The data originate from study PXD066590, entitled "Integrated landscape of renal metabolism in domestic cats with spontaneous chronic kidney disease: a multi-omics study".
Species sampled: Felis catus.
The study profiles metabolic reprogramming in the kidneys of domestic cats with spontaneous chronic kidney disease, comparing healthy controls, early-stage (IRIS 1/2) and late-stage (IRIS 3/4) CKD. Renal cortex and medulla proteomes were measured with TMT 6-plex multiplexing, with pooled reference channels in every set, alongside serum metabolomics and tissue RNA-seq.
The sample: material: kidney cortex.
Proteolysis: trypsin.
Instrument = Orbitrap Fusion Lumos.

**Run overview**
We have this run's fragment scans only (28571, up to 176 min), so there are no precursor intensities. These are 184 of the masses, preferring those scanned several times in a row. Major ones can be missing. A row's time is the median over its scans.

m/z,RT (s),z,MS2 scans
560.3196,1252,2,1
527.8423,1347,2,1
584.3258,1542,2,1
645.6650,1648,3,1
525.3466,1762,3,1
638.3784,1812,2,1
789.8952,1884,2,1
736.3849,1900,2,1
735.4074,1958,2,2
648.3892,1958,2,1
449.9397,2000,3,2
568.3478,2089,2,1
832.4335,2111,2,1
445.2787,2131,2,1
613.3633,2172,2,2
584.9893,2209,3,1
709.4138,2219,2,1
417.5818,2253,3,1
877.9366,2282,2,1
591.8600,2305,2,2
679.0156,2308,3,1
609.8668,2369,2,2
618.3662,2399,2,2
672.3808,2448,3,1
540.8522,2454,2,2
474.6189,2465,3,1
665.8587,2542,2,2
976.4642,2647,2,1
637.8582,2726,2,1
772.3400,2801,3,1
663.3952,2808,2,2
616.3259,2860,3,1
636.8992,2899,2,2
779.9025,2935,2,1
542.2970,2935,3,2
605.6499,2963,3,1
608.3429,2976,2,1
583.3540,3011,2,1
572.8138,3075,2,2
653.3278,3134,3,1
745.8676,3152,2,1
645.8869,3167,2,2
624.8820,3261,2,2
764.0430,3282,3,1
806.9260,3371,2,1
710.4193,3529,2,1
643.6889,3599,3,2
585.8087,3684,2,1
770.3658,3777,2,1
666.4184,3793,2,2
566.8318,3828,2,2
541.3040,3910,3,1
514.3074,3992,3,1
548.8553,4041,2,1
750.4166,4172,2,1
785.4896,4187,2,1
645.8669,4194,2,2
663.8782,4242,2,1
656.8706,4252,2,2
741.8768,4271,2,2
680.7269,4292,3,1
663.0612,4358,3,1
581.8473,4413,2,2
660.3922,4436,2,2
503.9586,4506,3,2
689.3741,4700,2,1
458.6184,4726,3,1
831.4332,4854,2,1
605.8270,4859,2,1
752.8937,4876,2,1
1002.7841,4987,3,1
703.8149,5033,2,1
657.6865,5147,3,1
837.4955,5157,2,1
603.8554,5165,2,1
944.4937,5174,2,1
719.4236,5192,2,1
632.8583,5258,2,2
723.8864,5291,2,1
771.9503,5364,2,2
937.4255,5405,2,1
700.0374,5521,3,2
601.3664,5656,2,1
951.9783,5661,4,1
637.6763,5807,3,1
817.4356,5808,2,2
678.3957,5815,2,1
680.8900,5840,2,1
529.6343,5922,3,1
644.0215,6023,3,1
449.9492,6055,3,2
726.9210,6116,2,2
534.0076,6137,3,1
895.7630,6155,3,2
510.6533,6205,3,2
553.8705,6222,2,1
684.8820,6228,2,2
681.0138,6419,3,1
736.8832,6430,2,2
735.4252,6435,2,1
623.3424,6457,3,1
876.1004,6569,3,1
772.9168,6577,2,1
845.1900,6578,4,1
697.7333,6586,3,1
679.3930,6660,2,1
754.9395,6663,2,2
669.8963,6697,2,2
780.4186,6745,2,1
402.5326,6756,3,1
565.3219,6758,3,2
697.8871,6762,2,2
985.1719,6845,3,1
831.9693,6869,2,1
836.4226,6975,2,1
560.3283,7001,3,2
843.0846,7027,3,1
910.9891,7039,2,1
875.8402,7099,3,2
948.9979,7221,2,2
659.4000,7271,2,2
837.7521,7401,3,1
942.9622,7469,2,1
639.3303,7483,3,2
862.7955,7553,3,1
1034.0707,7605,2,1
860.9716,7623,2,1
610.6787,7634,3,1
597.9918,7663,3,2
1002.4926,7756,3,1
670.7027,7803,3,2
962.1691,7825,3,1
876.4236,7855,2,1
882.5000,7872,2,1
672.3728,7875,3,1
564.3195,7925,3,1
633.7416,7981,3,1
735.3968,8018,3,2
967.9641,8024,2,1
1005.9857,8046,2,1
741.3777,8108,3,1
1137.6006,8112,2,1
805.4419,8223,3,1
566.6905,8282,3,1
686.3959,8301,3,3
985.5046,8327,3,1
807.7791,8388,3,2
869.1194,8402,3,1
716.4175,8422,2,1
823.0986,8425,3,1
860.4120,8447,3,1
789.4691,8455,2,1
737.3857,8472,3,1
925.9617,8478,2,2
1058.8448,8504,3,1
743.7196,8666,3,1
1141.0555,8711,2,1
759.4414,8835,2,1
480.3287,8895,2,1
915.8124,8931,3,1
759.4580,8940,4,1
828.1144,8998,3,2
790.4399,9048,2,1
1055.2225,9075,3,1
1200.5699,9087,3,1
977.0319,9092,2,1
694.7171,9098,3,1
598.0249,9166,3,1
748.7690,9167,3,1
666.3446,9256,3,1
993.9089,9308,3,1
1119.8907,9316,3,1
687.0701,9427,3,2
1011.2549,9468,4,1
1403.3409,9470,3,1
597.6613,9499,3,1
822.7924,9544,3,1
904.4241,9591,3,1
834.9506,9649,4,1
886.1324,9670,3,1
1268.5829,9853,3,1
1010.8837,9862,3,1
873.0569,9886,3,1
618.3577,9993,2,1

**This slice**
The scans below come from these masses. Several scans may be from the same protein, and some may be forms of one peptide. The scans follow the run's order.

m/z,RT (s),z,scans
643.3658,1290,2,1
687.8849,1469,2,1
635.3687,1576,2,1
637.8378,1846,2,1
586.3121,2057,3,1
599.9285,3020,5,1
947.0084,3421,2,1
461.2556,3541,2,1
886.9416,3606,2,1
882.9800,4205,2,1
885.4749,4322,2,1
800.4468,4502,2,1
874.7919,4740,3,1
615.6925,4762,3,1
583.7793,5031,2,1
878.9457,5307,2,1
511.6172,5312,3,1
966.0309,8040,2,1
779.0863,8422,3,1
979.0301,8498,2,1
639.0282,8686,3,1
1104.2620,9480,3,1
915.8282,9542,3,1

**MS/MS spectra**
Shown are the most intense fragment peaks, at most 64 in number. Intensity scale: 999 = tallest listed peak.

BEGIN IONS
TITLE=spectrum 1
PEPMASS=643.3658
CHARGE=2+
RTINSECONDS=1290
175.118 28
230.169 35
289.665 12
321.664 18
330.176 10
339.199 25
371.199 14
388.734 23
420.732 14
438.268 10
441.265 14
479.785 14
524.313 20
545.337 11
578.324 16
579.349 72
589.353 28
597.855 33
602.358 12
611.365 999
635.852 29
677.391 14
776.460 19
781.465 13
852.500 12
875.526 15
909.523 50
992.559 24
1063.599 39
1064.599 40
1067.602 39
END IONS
Ions assigned: 175.118: y1 +R, 545.337: y5, 781.465: y7 +HV, 852.500: y8 +A, 909.523: y9 +G, 371.199: b5²⁺, 420.732: b6²⁺ +V, 330.176: y3-NH3, 441.265: b3-CH4SO, 578.324: b4-CH4SO, 677.391: b5-CH4SO, 776.460: b6-CH4SO, 875.526: b7-CH4SO, 611.365: prec-CH4SO²⁺, 230.169: intact tag
Top candidate: [TMT6plex]-M[Oxidation]GAHVVVTAR (good)
Source protein: 11-beta-hydroxysteroid dehydrogenase 1 (HSD11B1, A0ABI7W8E6)

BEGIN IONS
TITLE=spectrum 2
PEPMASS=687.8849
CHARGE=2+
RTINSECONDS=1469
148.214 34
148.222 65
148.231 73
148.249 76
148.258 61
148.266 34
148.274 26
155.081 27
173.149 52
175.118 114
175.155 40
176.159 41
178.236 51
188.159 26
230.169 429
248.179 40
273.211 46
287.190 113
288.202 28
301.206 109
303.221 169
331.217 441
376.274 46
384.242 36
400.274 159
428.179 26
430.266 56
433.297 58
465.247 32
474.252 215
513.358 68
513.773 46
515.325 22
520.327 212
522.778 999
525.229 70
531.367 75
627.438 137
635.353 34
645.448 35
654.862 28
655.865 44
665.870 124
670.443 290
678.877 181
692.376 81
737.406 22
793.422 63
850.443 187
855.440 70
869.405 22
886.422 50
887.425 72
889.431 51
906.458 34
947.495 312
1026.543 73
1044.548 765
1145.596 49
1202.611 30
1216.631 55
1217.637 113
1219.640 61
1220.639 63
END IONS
Ions assigned: 376.274: y1 +K[TMT6plex], 433.297: y2 +G, 520.327: y3 +S, 635.353: y4 +D, 692.376: y5 +G, 793.422: y6 +T, 850.443: y7 +G, 947.495: y8 +P, 474.252: y8²⁺, 1044.548: y9 +P, 522.778: y9²⁺, 331.217: b1 +[TMT6plex]-T, 855.440: b7, 465.247: y8-H2O²⁺, 1026.543: y9-H2O, 513.773: y9-H2O²⁺, 303.221: a1, 400.274: a2, 678.877: prec-H2O²⁺, 155.081: PG internal, 428.179: PGTGD internal, 525.229: PPGTGD internal, 230.169: intact tag
Top candidate: [TMT6plex]-TPPGTGDSGK[TMT6plex] (firm)
Source protein: Microtubule-associated protein (MAPT, A0ABI7XER1)

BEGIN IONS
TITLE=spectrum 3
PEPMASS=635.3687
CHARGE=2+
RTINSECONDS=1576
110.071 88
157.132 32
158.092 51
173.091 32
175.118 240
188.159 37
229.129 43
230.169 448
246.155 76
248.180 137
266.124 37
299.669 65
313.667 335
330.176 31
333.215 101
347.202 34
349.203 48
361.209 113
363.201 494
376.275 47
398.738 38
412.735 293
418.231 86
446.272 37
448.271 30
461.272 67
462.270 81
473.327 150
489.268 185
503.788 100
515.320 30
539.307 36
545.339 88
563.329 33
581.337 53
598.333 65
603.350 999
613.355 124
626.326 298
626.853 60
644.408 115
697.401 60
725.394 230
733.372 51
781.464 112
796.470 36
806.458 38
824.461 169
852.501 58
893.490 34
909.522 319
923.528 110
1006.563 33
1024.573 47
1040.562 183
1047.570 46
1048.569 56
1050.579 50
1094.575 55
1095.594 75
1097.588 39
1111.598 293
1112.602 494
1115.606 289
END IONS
Compared with scan 1, this peptide measures about 15.99 Da lighter. Recurring here: that scan's y1, y5, y7, y8 and y9. Moved by the same mass, divided by the ion's charge: scan 1's b5²⁺ to 363.201, b6²⁺ to 412.735.
Ions assigned: 175.118: y1 +R, 246.155: y2 +A, 347.202: y3 +T, 446.272: y4 +V, 545.339: y5 +V, 644.408: y6 +V, 781.464: y7 +H, 852.501: y8 +A, 909.522: y9 +G, 361.209: b1 +[TMT6plex]-M, 418.231: b2 +G, 489.268: b3 +A, 626.326: b4 +H, 725.394: b5 +V, 363.201: b5²⁺, 824.461: b6 +V, 412.735: b6²⁺, 923.528: b7 +V, 462.270: b7²⁺, 1024.573: b8 +T, 158.092: y1-NH3, 229.129: y2-NH3, 330.176: y3-NH3, 806.458: b6-H2O, 1006.563: b8-H2O, 503.788: b8-H2O²⁺, 539.307: b9-H2O²⁺, 333.215: a1, 461.272: a3, 598.333: a4, 697.401: a5, 796.470: a6, 626.853: prec-NH3²⁺, 173.091: TA internal, 266.124: GAH internal, 110.071: H immonium, 230.169: intact tag
Top candidate: [TMT6plex]-MGAHVVVTAR (firm)
Source protein: 11-beta-hydroxysteroid dehydrogenase 1 (HSD11B1, A0ABI7W8E6)

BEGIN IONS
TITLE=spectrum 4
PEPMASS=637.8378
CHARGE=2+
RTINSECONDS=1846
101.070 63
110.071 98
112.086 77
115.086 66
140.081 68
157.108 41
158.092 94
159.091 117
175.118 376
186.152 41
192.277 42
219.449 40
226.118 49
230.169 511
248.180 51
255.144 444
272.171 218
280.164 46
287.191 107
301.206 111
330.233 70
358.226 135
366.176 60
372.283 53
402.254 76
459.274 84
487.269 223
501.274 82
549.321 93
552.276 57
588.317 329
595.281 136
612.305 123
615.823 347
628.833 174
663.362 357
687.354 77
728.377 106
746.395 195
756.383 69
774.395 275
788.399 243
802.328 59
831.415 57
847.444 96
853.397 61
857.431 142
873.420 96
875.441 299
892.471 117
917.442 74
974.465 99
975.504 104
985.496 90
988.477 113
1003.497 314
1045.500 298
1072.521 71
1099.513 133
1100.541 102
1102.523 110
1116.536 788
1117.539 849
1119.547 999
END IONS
Ions assigned: 175.118: y1 +R, 272.171: y2 +P, 501.274: y4 +TQ, 687.354: y5 +W, 788.399: y6 +T, 917.442: y7 +E, 988.477: y8 +A, 287.191: b1 +[TMT6plex]-G, 358.226: b2 +A, 487.269: b3 +E, 588.317: b4 +T, 774.395: b5 +W, 875.441: b6 +T, 1003.497: b7 +Q, 1100.541: b8 +P, 157.108: y1-H2O, 158.092: y1-NH3, 255.144: y2-NH3, 756.383: b5-H2O, 857.431: b6-H2O, 985.496: b7-H2O, 330.233: a2, 459.274: a3, 746.395: a5, 847.444: a6, 975.504: a7, 628.833: prec-H2O²⁺, 101.070: Q immonium, 112.086: R-NH3 immonium, 159.091: W immonium, 230.169: intact tag
Top candidate: [TMT6plex]-GAETWTQPR (firm)
Source protein: PDZ domain-containing protein (PDZK1, A0ABI7ZKX1)

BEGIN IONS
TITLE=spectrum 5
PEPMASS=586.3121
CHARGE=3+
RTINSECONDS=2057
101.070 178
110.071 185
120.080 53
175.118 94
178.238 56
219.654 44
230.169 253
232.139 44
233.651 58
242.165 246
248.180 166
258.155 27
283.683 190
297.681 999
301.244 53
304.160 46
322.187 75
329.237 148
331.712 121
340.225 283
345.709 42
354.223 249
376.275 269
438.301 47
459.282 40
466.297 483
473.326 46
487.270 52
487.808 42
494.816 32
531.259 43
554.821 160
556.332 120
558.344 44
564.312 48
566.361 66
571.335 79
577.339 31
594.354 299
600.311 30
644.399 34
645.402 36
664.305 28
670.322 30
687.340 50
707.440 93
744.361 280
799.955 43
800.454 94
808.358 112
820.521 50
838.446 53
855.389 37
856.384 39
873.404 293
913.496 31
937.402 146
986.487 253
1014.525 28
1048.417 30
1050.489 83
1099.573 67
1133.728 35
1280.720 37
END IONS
Ions assigned: 175.118: y1 +R, 664.305: y5, 808.358: y7 +GS, 937.402: y8 +E, 1050.489: y9 +L, 329.237: b1 +[TMT6plex]-V, 466.297: b2 +H, 233.651: b2²⁺, 594.354: b3 +Q, 297.681: b3²⁺, 707.440: b4 +I, 354.223: b4²⁺, 820.521: b5 +L, 258.155: y2-CH4SO, 600.311: y5-CH4SO, 687.340: y6-CH4SO, 744.361: y7-CH4SO, 873.404: y8-CH4SO, 986.487: y9-CH4SO, 1099.573: y10-CH4SO, 345.709: b4-NH3²⁺, 301.244: a1, 438.301: a2, 566.361: a3, 101.070: Q immonium, 110.071: H immonium, 230.169: intact tag
Top candidate: [TMT6plex]-VHQILEGSNEVM[Oxidation]R (firm)
Source protein: Acyl-CoA dehydrogenase family member 8 (ACAD8, A0ABI7XAX1)

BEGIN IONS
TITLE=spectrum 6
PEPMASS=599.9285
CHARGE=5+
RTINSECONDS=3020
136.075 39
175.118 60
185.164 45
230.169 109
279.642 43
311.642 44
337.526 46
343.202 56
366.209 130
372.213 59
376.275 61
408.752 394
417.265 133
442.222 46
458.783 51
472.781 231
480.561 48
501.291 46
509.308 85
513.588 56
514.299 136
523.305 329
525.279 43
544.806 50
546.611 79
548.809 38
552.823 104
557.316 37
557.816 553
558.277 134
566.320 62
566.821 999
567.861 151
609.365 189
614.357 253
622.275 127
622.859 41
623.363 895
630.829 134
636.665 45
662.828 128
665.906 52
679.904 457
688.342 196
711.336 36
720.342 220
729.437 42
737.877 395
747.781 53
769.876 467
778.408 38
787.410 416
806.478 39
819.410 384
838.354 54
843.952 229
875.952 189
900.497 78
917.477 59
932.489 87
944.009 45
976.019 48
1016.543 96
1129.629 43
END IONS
Ions assigned: 175.118: y1 +R, 622.275: y4 +HM[Oxidation]Y, 311.642: y4²⁺, 838.354: y6 +TD, 662.828: y8²⁺ +K[TMT6plex]E, 442.222: y8³⁺, 720.342: y9²⁺ +D, 480.561: y9³⁺, 769.876: y10²⁺ +V, 513.588: y10³⁺, 819.410: y11²⁺ +V, 546.611: y11³⁺, 875.952: y12²⁺ +L, 932.489: y13²⁺ +L, 976.019: y14²⁺ +S, 408.752: b4²⁺, 472.781: b5²⁺ +Q, 523.305: b6²⁺ +T, 566.821: b7²⁺ +S, 623.363: b8²⁺ +L, 679.904: b9²⁺ +L, 729.437: b10²⁺ +V, 558.277: y4-CH4SO, 279.642: y4-CH4SO²⁺, 630.829: y8-CH4SO²⁺, 688.342: y9-CH4SO²⁺, 711.336: y9-H2O²⁺, 737.877: y10-CH4SO²⁺, 787.410: y11-CH4SO²⁺, 843.952: y12-CH4SO²⁺, 900.497: y13-CH4SO²⁺, 944.009: y14-CH4SO²⁺, 514.299: b6-H2O²⁺, 557.816: b7-H2O²⁺, 614.357: b8-H2O²⁺, 136.075: Y immonium, 230.169: intact tag
Top candidate: [TMT6plex]-K[TMT6plex]GGDQTSLLVVDK[TMT6plex]ETDHM[Oxidation]YR (firm)
Source protein: PDZ domain-containing protein (PDZK1, A0ABI7ZKX1)

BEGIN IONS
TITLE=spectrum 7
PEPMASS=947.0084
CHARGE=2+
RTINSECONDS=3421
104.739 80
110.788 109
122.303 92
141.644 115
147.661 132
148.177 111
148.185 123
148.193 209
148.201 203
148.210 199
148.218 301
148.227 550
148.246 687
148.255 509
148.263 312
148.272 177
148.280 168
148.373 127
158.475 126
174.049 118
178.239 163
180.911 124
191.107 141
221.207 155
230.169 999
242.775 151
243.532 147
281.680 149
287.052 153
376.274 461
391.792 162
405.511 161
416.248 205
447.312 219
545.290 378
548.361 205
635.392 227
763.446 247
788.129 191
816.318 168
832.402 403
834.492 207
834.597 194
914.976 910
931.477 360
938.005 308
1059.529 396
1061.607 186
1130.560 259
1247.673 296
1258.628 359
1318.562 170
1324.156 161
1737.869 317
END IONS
Ions assigned: 376.274: y1 +K[TMT6plex], 447.312: y2 +A, 548.361: y3 +T, 635.392: y4 +S, 763.446: y5 +Q, 834.492: y6 +A, 1061.607: y8 +VQ, 1247.673: y10 +GE, 416.248: b1 +[TMT6plex]-W, 545.290: b2 +E, 832.402: b5 +TGE, 931.477: b6 +V, 1059.529: b7 +Q, 1130.560: b8 +A, 1258.628: b9 +Q, 938.005: prec-H2O²⁺, 230.169: intact tag
Top candidate: [TMT6plex]-WETGEVQAQSTAK[TMT6plex] (firm)
Source protein: Lymphocyte specific protein 1 (LSP1, A0ABI7W3R6)

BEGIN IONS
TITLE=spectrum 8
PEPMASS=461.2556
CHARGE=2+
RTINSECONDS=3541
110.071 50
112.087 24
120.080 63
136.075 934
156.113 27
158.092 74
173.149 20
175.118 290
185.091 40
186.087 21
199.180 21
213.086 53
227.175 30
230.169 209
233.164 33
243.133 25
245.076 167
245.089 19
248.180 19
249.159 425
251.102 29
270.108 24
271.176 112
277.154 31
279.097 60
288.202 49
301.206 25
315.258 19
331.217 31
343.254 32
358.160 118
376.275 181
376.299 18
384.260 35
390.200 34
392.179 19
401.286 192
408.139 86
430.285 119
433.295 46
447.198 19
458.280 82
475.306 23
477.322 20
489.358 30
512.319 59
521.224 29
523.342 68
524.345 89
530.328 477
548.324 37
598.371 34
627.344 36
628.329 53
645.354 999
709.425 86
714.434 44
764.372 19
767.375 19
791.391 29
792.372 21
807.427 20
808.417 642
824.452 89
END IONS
Ions assigned: 175.118: y1 +R, 288.202: y2 +L, 401.286: y3 +L, 530.328: y4 +E, 645.354: y5 +D, 808.417: y6 +Y, 277.154: b2 +LY, 392.179: b3 +D, 521.224: b4 +E, 158.092: y1-NH3, 271.176: y2-NH3, 384.260: y3-NH3, 512.319: y4-H2O, 627.344: y5-H2O, 628.329: y5-NH3, 791.391: y6-NH3, 249.159: a2, 199.180: LL-CO internal, 227.175: LL internal, 243.133: EL internal, 245.076: DE internal, 251.102: YD-CO internal, 279.097: YD internal, 358.160: DEL internal, 408.139: YDE internal, 112.087: R-NH3 immonium, 136.075: Y immonium
Top candidate: LYDELLR (firm)
Source protein: Clusterin (CLU, A0ABI7ZKA1)

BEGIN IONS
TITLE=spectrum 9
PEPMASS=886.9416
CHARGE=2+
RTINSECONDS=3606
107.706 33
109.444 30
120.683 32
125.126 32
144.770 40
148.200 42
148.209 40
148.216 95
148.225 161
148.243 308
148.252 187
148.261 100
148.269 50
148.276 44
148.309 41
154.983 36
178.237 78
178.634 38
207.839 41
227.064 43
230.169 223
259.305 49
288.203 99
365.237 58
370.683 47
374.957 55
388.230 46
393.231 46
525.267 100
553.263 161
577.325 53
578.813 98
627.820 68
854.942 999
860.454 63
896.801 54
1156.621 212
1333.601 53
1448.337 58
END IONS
Ions assigned: 393.231: b1 +[TMT6plex]-Y, 553.263: b2 +C[Carbamidomethyl], 860.454: b5 +PPL, 1156.621: y8-CH4SO, 365.237: a1, 525.267: a2, 854.942: prec-CH4SO²⁺, 230.169: intact tag
Top candidate: [TMT6plex]-YC[Carbamidomethyl]PPLC[Carbamidomethyl]TM[Oxidation]EK[TMT6plex] (good)
Source protein: Acyl-CoA dehydrogenase family member 8 (ACAD8, A0ABI7XAX1)

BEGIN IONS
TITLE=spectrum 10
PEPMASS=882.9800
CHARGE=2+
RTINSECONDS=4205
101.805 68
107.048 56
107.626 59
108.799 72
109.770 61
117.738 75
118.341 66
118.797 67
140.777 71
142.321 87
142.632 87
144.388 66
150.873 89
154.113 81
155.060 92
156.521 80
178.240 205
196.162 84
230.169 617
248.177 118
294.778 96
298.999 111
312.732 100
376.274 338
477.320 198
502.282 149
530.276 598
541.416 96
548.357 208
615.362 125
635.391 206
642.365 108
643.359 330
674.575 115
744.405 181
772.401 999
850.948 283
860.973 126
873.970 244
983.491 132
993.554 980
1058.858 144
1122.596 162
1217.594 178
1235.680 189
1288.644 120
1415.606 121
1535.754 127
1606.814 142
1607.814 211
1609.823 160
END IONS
Ions assigned: 376.274: y1 +K[TMT6plex], 477.320: y2 +T, 548.357: y3 +A, 635.391: y4 +S, 993.554: y7 +PNF, 1122.596: y8 +E, 1235.680: y9 +I, 530.276: b3 +[TMT6plex]-GNE, 643.359: b4 +I, 772.401: b5 +E, 983.491: b7 +PN, 1217.594: b9 +FS, 1288.644: b10 +A, 502.282: a3, 615.362: a4, 744.405: a5, 873.970: prec-H2O²⁺, 230.169: intact tag
Top candidate: [TMT6plex]-GNEIEPNFSATK[TMT6plex] (firm)
Source protein: Arpin (LOC102901344, A0ABI7YP83)

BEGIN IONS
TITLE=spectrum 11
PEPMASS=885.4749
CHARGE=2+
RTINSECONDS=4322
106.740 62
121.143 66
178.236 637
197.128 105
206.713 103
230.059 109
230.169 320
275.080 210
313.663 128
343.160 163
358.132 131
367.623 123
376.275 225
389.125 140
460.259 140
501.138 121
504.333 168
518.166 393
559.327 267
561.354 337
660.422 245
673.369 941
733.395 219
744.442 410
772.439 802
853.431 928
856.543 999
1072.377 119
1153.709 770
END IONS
Ions assigned: 376.275: y1 +K[TMT6plex], 504.333: y2 +Q, 561.354: y3 +G, 660.422: y4 +V, 856.543: y6 +PV, 1153.709: y9 +PTV, 275.080: b2 +C[Carbamidomethyl]N, 389.125: b3 +N, 518.166: b4 +E, 501.138: b4-NH3, 343.160: NEV internal, 358.132: NNE internal, 230.169: intact tag
Top candidate: C[Carbamidomethyl]NNEVPTVPVVGQK[TMT6plex] (firm)
Source protein: Pregnancy zone protein-like (PZP, A0ABI7YCX2)

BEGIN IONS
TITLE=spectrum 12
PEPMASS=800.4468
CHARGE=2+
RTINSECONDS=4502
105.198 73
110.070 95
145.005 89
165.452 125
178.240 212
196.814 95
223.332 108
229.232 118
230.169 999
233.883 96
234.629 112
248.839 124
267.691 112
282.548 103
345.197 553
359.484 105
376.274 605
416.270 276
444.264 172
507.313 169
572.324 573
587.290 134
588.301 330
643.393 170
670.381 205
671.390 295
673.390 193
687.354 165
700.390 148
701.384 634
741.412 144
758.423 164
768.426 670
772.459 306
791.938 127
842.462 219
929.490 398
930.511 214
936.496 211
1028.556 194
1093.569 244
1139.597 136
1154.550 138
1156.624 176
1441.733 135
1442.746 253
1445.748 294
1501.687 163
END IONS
Ions assigned: 376.274: y1 +K[TMT6plex], 507.313: y2 +M, 670.381: y3 +Y, 741.412: y4 +A, 842.462: y5 +T, 929.490: y6 +S, 1028.556: y7 +V, 1156.624: y8 +Q, 345.197: b1 +[TMT6plex]-D, 444.264: b2 +V, 572.324: b3 +Q, 671.390: b4 +V, 758.423: b5 +S, 930.511: b7 +TA, 1093.569: b8 +Y, 1139.597: y8-NH3, 416.270: a2, 643.393: a4, 791.938: prec-NH3²⁺, 230.169: intact tag
Top candidate: [TMT6plex]-DVQVSTAYMK[TMT6plex] (firm)
Source protein: TPD52 like 2 (TPD52L2, A0ABI7WT49)

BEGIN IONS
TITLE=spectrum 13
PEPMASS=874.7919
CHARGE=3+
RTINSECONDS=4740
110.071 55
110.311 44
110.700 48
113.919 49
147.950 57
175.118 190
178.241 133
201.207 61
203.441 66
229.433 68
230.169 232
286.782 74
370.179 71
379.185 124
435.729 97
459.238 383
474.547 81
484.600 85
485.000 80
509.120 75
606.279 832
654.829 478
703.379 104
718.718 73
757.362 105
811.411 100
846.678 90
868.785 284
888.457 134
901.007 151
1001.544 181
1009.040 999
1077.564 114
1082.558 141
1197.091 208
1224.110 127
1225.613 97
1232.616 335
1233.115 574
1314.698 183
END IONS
Ions assigned: 175.118: y1 +R, 606.279: y4 +HMY, 654.829: y8²⁺, 811.411: y11²⁺ +VVD, 1082.558: y16²⁺, 459.238: b3 +[TMT6plex]-GGD, 888.457: b7, 1001.544: b8 +L, 1314.698: b11 +VVD, 901.007: b13²⁺ +K[TMT6plex]E, 1009.040: b15²⁺ +TD, 1077.564: b16²⁺ +H, 757.362: b6-H2O, 868.785: prec-H2O³⁺, 703.379: DK[TMT6plex]ET internal, 110.071: H immonium, 230.169: intact tag
Top candidate: [TMT6plex]-GGDQTSLLVVDK[TMT6plex]ETDHMYR (good)
Source protein: PDZ domain-containing protein (PDZK1, A0ABI7ZKX1)

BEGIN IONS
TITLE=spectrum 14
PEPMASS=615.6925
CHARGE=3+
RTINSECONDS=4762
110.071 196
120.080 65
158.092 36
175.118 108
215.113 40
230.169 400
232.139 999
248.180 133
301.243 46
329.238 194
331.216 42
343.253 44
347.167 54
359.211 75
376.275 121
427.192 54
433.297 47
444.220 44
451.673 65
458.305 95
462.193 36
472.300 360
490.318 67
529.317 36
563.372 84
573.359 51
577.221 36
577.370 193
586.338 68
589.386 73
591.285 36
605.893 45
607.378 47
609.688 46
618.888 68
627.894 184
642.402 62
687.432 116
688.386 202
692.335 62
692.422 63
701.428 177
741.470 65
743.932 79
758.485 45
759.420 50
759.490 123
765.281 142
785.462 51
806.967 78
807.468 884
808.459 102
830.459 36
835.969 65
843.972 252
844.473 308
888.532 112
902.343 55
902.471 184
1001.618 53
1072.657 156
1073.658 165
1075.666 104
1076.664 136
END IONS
Ions assigned: 175.118: y1 +R, 232.139: y2 +G, 347.167: y3 +D, 444.220: y4 +P, 591.285: y5 +F, 692.335: y6 +T, 902.471: y8 +PI, 743.932: y11²⁺ +LNK[TMT6plex], 359.211: b1 +[TMT6plex]-E, 472.300: b2 +L, 586.338: b3 +N, 577.370: b6²⁺ +K[TMT6plex]PI, 627.894: b7²⁺ +T, 701.428: b8²⁺ +F, 807.468: b10²⁺ +PD, 158.092: y1-NH3, 215.113: y2-NH3, 427.192: y4-NH3, 618.888: b7-H2O²⁺, 692.422: b8-H2O²⁺, 331.216: a1, 609.688: prec-H2O³⁺, 120.080: F immonium, 230.169: intact tag
Top candidate: [TMT6plex]-ELNK[TMT6plex]PITFPDGR (firm)
Source protein: Cytochrome P450 family 4 subfamily A member 11 (CYP4A11, A0ABI7ZPL5)

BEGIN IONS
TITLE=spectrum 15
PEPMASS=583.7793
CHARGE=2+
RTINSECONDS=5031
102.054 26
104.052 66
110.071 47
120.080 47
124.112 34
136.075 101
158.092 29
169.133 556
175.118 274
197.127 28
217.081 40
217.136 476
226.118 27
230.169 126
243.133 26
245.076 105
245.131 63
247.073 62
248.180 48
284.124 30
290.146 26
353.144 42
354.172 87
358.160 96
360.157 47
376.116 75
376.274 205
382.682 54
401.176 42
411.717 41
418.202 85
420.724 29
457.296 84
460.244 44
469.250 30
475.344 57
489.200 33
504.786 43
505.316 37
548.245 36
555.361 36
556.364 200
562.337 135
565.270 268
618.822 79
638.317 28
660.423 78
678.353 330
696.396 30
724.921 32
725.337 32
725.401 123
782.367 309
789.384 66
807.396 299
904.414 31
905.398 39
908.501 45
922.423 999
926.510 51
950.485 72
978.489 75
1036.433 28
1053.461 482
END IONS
Ions assigned: 175.118: y1 +R, 290.146: y2 +D, 418.202: y3 +Q, 565.270: y4 +F, 678.353: y5 +L, 807.396: y6 +E, 922.423: y7 +D, 1053.461: y8 +M, 245.131: b2 +IM, 360.157: b3 +D, 489.200: b4 +E, 158.092: y1-NH3, 401.176: y3-NH3, 548.245: y4-NH3, 789.384: y6-H2O, 904.414: y7-H2O, 905.398: y7-NH3, 1036.433: y8-NH3, 217.136: a2, 217.081: DE-CO internal, 243.133: EL internal, 245.076: DE internal, 247.073: MD internal, 358.160: DEL internal, 376.116: MDE internal, 102.054: E immonium, 104.052: M immonium, 120.080: F immonium
Top candidate: IMDELFQDR (firm)
Source protein: Clusterin (CLU, A0ABI7ZKA1)

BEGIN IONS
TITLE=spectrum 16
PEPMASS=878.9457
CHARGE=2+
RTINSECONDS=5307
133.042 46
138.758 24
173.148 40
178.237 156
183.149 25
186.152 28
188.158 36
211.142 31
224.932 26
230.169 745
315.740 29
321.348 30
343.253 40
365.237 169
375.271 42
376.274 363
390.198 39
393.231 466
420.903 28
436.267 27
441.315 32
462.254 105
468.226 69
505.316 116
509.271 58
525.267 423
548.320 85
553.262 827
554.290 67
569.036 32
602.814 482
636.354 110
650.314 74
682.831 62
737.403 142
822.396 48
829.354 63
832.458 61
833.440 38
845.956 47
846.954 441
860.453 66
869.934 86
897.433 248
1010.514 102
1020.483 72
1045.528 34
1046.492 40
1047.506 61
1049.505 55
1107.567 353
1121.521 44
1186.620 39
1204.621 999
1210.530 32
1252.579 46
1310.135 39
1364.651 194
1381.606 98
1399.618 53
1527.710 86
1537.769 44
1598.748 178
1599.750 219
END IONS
Against scan 9, the neutral mass is about 15.99 Da lighter. Recurring here: scan 9's b1, b2 and b5.
Ions assigned: 376.274: y1 +K[TMT6plex], 505.316: y2 +E, 636.354: y3 +M, 737.403: y4 +T, 897.433: y5 +C[Carbamidomethyl], 1010.514: y6 +L, 1107.567: y7 +P, 554.290: y7²⁺, 1204.621: y8 +P, 602.814: y8²⁺, 1364.651: y9 +C[Carbamidomethyl], 682.831: y9²⁺, 393.231: b1 +[TMT6plex]-Y, 553.262: b2 +C[Carbamidomethyl], 650.314: b3 +P, 860.453: b5 +PL, 1020.483: b6 +C[Carbamidomethyl], 1121.521: b7 +T, 1381.606: b9 +ME, 1186.620: y8-H2O, 365.237: a1, 525.267: a2, 832.458: a5, 869.934: prec-H2O²⁺, 183.149: PL-CO internal, 211.142: PL internal, 468.226: C[Carbamidomethyl]PPL internal, 133.042: C(cam) immonium, 230.169: intact tag
Top candidate: [TMT6plex]-YC[Carbamidomethyl]PPLC[Carbamidomethyl]TMEK[TMT6plex] (firm)
Source protein: Acyl-CoA dehydrogenase family member 8 (ACAD8, A0ABI7XAX1)

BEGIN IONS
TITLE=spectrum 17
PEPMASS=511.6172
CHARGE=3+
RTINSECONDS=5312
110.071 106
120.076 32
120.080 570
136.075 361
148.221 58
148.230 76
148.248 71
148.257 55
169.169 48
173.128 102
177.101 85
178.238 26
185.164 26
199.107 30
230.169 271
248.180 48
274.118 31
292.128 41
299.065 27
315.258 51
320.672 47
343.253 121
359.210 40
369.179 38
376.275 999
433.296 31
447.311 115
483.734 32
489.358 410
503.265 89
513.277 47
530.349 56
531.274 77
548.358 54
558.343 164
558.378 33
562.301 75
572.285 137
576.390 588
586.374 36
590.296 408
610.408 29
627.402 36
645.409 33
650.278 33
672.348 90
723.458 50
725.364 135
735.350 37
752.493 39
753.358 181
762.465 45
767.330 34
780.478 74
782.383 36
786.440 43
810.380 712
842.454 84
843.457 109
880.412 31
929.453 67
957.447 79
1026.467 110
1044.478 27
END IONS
Ions assigned: 376.275: y1 +K[TMT6plex], 489.358: y2 +L, 576.390: y3 +S, 723.458: y4 +F, 780.478: y5 +G, 359.210: b1 +[TMT6plex]-E, 503.265: b3 +GS, 590.296: b4 +S, 753.358: b5 +Y, 810.380: b6 +G, 957.447: b7 +F, 1044.478: b8 +S, 558.378: y3-H2O, 762.465: y5-H2O, 572.285: b4-H2O, 735.350: b5-H2O, 1026.467: b8-H2O, 562.301: a4, 725.364: a5, 782.383: a6, 929.453: a7, 274.118: GFS-H2O internal, 292.128: GFS internal, 120.080: F immonium, 136.075: Y immonium, 230.169: intact tag
Top candidate: [TMT6plex]-EGSSYGFSLK[TMT6plex] (firm)
Source protein: PDZ domain-containing protein (PDZK1, A0ABI7ZKX1)

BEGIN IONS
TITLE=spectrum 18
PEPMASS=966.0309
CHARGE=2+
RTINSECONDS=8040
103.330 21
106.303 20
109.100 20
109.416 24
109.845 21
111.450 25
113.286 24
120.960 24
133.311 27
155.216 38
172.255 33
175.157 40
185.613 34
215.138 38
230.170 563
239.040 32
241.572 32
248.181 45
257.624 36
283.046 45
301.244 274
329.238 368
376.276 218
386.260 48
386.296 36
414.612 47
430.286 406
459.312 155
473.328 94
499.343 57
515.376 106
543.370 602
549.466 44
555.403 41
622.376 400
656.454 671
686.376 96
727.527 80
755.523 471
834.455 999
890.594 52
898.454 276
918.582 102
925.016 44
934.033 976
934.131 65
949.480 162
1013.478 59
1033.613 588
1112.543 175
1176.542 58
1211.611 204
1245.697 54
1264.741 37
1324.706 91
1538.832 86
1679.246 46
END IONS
Ions assigned: 376.276: y1 +K[TMT6plex], 686.376: y3 +YM[Oxidation], 898.454: y5 +PD, 1013.478: y6 +D, 1176.542: y7 +Y, 329.238: b1 +[TMT6plex]-V, 430.286: b2 +T, 543.370: b3 +L, 656.454: b4 +I, 755.523: b5 +V, 918.582: b6 +Y, 1033.613: b7 +D, 1245.697: b9 +PD, 459.312: y2-CH4SO, 622.376: y3-CH4SO, 834.455: y5-CH4SO, 949.480: y6-CH4SO, 1112.543: y7-CH4SO, 1211.611: y8-CH4SO, 1324.706: y9-CH4SO, 1538.832: y11-CH4SO, 301.244: a1, 515.376: a3, 727.527: a5, 890.594: a6, 934.033: prec-CH4SO²⁺, 215.138: TL internal, 230.170: intact tag
Top candidate: [TMT6plex]-VTLIVYDPDYM[Oxidation]K[TMT6plex] (firm)
Source protein: Cytochrome P450 family 4 subfamily A member 11 (CYP4A11, A0ABI7ZPL5)

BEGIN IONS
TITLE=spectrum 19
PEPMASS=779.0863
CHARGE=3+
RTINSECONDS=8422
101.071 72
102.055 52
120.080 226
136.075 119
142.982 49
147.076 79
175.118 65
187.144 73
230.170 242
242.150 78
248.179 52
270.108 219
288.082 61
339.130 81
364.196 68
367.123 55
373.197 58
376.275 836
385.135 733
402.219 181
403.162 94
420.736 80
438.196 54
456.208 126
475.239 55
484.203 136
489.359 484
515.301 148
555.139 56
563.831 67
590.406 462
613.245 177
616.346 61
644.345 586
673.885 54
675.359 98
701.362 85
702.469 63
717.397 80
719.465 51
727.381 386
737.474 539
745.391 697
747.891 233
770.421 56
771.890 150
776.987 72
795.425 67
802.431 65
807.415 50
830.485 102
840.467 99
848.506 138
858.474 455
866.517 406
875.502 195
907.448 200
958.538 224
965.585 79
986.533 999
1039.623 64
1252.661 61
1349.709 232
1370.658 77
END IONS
Ions assigned: 376.275: y1 +K[TMT6plex], 489.359: y2 +I, 590.406: y3 +T, 737.474: y4 +F, 866.517: y5 +E, 965.585: y6 +V, 1252.661: y9 +GDD, 1349.709: y10 +P, 675.359: y10²⁺, 402.219: b2 +[TMT6plex]-GD, 515.301: b3 +L, 644.345: b4 +E, 745.391: b5 +T, 858.474: b6 +L, 986.533: b7 +Q, 1370.658: b11, 719.465: y4-H2O, 848.506: y5-H2O, 727.381: b5-H2O, 840.467: b6-H2O, 616.346: a4, 717.397: a5, 830.485: a6, 958.538: a7, 242.150: LQ internal, 270.108: PGD internal, 288.082: GDD internal, 385.135: PGDD internal, 484.203: PGDDV internal, 613.245: PGDDVE internal, 101.071: Q immonium, 102.055: E immonium, 120.080: F immonium, 230.170: intact tag
Top candidate: [TMT6plex]-GDLETLQPGDDVEFTIK[TMT6plex] (firm)
Source protein: Cold shock domain containing E1 (CSDE1, A0ABI7YGP8)

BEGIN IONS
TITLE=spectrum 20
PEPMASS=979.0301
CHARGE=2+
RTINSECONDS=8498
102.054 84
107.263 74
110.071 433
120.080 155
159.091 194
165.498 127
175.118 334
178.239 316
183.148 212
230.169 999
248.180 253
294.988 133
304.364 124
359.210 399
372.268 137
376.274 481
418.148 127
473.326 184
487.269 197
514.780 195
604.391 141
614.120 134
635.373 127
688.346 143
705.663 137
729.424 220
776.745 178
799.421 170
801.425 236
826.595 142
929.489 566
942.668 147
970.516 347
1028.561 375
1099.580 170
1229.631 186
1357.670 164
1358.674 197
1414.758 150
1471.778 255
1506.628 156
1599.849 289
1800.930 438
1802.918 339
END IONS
Ions assigned: 175.118: y1 +R, 729.424: y7, 514.780: y10²⁺ +VAE, 635.373: y12²⁺ +LQ, 359.210: b1 +[TMT6plex]-E, 487.269: b2 +Q, 688.346: b5 +GSG, 801.425: b6 +L, 929.489: b7 +Q, 1028.561: b8 +V, 1099.580: b9 +A, 1357.670: b11 +EE, 970.516: prec-NH3²⁺, 102.054: E immonium, 230.169: intact tag, 1358.674: b11 13C
Top candidate: [TMT6plex]-EQGSGLQVAEELVAAAR (firm)
Source protein: PPM-type phosphatase domain-containing protein (PPM1F, A0ABI8A8B7)

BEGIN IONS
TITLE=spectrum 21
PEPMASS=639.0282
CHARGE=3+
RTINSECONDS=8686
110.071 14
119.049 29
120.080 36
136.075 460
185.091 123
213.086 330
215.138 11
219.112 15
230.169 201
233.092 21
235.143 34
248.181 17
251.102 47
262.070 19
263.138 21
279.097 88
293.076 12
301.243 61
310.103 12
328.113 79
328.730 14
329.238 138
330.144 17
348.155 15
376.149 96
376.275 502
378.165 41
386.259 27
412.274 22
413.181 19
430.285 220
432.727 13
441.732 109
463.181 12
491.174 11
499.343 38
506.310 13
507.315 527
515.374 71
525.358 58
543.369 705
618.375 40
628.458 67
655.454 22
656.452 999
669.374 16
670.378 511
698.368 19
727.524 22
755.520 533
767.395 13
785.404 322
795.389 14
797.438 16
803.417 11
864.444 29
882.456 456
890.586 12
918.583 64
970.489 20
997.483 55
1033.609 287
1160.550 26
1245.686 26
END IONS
Relative to scan 18, the neutral mass is about 15.98 Da lighter. The peaks in common include scan 18's b2, b3, b4, b5, b6, b7, b9 and y1. Moved by the same mass: scan 18's y3 to 670.378, y5 to 882.456, y6 to 997.483, y7 to 1160.550.
Ions assigned: 376.275: y1 +K[TMT6plex], 507.315: y2 +M, 670.378: y3 +Y, 785.404: y4 +D, 882.456: y5 +P, 441.732: y5²⁺, 997.483: y6 +D, 1160.550: y7 +Y, 329.238: b1 +[TMT6plex]-V, 430.285: b2 +T, 543.369: b3 +L, 656.452: b4 +I, 755.520: b5 +V, 918.583: b6 +Y, 1033.609: b7 +D, 1245.686: b9 +PD, 767.395: y4-H2O, 864.444: y5-H2O, 432.727: y5-H2O²⁺, 412.274: b2-H2O, 525.358: b3-H2O, 301.243: a1, 515.374: a3, 628.458: a4, 727.524: a5, 890.586: a6, 185.091: DP-CO internal, 213.086: DP internal, 215.138: TL internal, 235.143: VY-CO internal, 251.102: YD-CO internal, 263.138: VY internal, 279.097: YD internal, 328.113: DPD internal, 376.149: YDP internal, 378.165: VYD internal, 491.174: YDPD internal, 136.075: Y immonium, 230.169: intact tag
Top candidate: [TMT6plex]-VTLIVYDPDYMK[TMT6plex] (firm)
Source protein: Cytochrome P450 family 4 subfamily A member 11 (CYP4A11, A0ABI7ZPL5)

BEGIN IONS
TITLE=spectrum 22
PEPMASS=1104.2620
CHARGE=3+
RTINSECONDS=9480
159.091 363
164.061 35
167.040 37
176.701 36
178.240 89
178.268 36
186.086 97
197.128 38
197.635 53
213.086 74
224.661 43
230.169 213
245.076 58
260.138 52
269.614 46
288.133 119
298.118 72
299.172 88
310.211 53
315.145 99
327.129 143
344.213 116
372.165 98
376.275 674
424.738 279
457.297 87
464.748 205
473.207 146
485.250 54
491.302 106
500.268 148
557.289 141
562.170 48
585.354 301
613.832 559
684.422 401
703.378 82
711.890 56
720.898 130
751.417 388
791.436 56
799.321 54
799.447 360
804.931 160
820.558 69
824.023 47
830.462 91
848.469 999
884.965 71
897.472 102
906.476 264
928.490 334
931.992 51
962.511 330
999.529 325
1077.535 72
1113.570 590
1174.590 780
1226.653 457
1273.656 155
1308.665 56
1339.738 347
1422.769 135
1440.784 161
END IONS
Ions assigned: 376.275: y1 +K[TMT6plex], 491.302: y2 +D, 751.417: y4 +PY, 848.469: y5 +P, 424.738: y5²⁺, 962.511: y6 +N, 1077.535: y7 +D, 1174.590: y8 +P, 1273.656: y9 +V, 344.213: b1 +[TMT6plex]-N, 457.297: b2 +I, 585.354: b3 +Q, 684.422: b4 +V, 799.447: b5 +D, 928.490: b6 +E, 999.529: b7 +A, 1113.570: b8 +N, 1226.653: b9 +L, 1339.738: b10 +L, 1440.784: b11 +T, 830.462: y5-H2O, 1422.769: b11-H2O, 186.086: AN internal, 197.128: VP internal, 213.086: PD internal, 245.076: DE internal, 260.138: TW-CO internal, 288.133: TW internal, 299.172: ANL internal, 310.211: IVP internal, 315.145: WQ internal, 327.129: PDN internal, 372.165: WQG internal, 485.250: WQGL internal, 159.091: W immonium, 230.169: intact tag
Top candidate: [TMT6plex]-NIQVDEANLLTWQGLIVPDNPPYDK[TMT6plex] (firm)
Source protein: UBC core domain-containing protein (MRPL13, A0ABI8AF06)

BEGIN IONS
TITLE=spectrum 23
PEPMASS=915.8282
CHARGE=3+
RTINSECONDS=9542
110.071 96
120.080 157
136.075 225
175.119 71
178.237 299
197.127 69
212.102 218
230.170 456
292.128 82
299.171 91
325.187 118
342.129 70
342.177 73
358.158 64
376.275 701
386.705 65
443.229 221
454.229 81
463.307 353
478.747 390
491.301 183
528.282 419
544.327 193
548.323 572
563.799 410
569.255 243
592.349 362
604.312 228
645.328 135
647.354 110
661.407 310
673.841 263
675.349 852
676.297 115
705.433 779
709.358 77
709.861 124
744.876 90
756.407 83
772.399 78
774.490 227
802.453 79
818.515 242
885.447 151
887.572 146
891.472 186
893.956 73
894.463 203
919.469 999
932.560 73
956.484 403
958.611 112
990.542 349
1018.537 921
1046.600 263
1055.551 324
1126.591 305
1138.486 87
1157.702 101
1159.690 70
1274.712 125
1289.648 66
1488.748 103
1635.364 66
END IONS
Ions assigned: 376.275: y1 +K[TMT6plex], 463.307: y2 +S, 592.349: y3 +E, 705.433: y4 +L, 818.515: y5 +I, 932.560: y6 +N, 1046.600: y7 +N, 1159.690: y8 +I, 1274.712: y9 +D, 604.312: b4, 675.349: b5 +A, 772.399: b6 +P, 919.469: b7 +F, 1018.537: b8 +V, 647.354: a5, 891.472: a7, 990.542: a8, 197.127: VP internal, 212.102: PN internal, 325.187: PNL internal, 342.177: INN internal, 358.158: LED internal, 454.229: PNLE internal, 569.255: PNLED internal, 120.080: F immonium, 230.170: intact tag
Top candidate: [TMT6plex]-DTGTAPFVPNLEDINNILESK[TMT6plex] (firm)
Source protein: Cordon-bleu ubiquitin-like domain-containing protein (COBLL1, A0ABI7ZK83)

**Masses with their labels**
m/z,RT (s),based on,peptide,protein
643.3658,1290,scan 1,[TMT6plex]-M[Oxidation]GAHVVVTAR,HSD11B1
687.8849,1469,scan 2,[TMT6plex]-TPPGTGDSGK[TMT6plex],MAPT
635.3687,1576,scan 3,[TMT6plex]-MGAHVVVTAR,HSD11B1
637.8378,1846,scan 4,[TMT6plex]-GAETWTQPR,PDZK1
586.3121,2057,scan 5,[TMT6plex]-VHQILEGSNEVM[Oxidation]R,ACAD8
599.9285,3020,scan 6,[TMT6plex]-K[TMT6plex]GGDQTSLLVVDK[TMT6plex]ETDHM[Oxidation]YR,PDZK1
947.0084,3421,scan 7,[TMT6plex]-WETGEVQAQSTAK[TMT6plex],LSP1
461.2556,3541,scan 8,LYDELLR,CLU
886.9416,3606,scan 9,[TMT6plex]-YC[Carbamidomethyl]PPLC[Carbamidomethyl]TM[Oxidation]EK[TMT6plex],ACAD8
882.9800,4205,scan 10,[TMT6plex]-GNEIEPNFSATK[TMT6plex],Arpin (A0ABI7YP83)
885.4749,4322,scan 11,C[Carbamidomethyl]NNEVPTVPVVGQK[TMT6plex],PZP
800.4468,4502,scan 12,[TMT6plex]-DVQVSTAYMK[TMT6plex],TPD52L2
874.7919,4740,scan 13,[TMT6plex]-GGDQTSLLVVDK[TMT6plex]ETDHMYR,PDZK1
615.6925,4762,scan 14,[TMT6plex]-ELNK[TMT6plex]PITFPDGR,CYP4A11
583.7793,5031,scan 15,IMDELFQDR,CLU
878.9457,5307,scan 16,[TMT6plex]-YC[Carbamidomethyl]PPLC[Carbamidomethyl]TMEK[TMT6plex],ACAD8
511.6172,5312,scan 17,[TMT6plex]-EGSSYGFSLK[TMT6plex],PDZK1
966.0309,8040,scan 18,[TMT6plex]-VTLIVYDPDYM[Oxidation]K[TMT6plex],CYP4A11
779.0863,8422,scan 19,[TMT6plex]-GDLETLQPGDDVEFTIK[TMT6plex],CSDE1
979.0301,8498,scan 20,[TMT6plex]-EQGSGLQVAEELVAAAR,PPM1F
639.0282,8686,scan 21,[TMT6plex]-VTLIVYDPDYMK[TMT6plex],CYP4A11
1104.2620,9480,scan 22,[TMT6plex]-NIQVDEANLLTWQGLIVPDNPPYDK[TMT6plex],MRPL13
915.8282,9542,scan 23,[TMT6plex]-DTGTAPFVPNLEDINNILESK[TMT6plex],COBLL1

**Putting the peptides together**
- Scans 4, 6, 13 and 17: 4 peptides of PDZ domain-containing protein (PDZK1, A0ABI7ZKX1). These scans cover residues 201-209, 216-225 and 385-404 of its 592 residues.
- Scans 5, 9 and 16: 2 peptides of Acyl-CoA dehydrogenase family member 8 (ACAD8, A0ABI7XAX1). These scans cover residues 145-154 and 393-405 of its 415 residues.
- Scans 8 and 15: 2 peptides of Clusterin (CLU, A0ABI7ZKA1). These scans cover residues 196-204 and 349-355 of its 458 residues.
- Scans 14, 18 and 21: 2 peptides of Cytochrome P450 family 4 subfamily A member 11 (CYP4A11, A0ABI7ZPL5). These scans cover residues 95-106 and 392-403 of its 510 residues.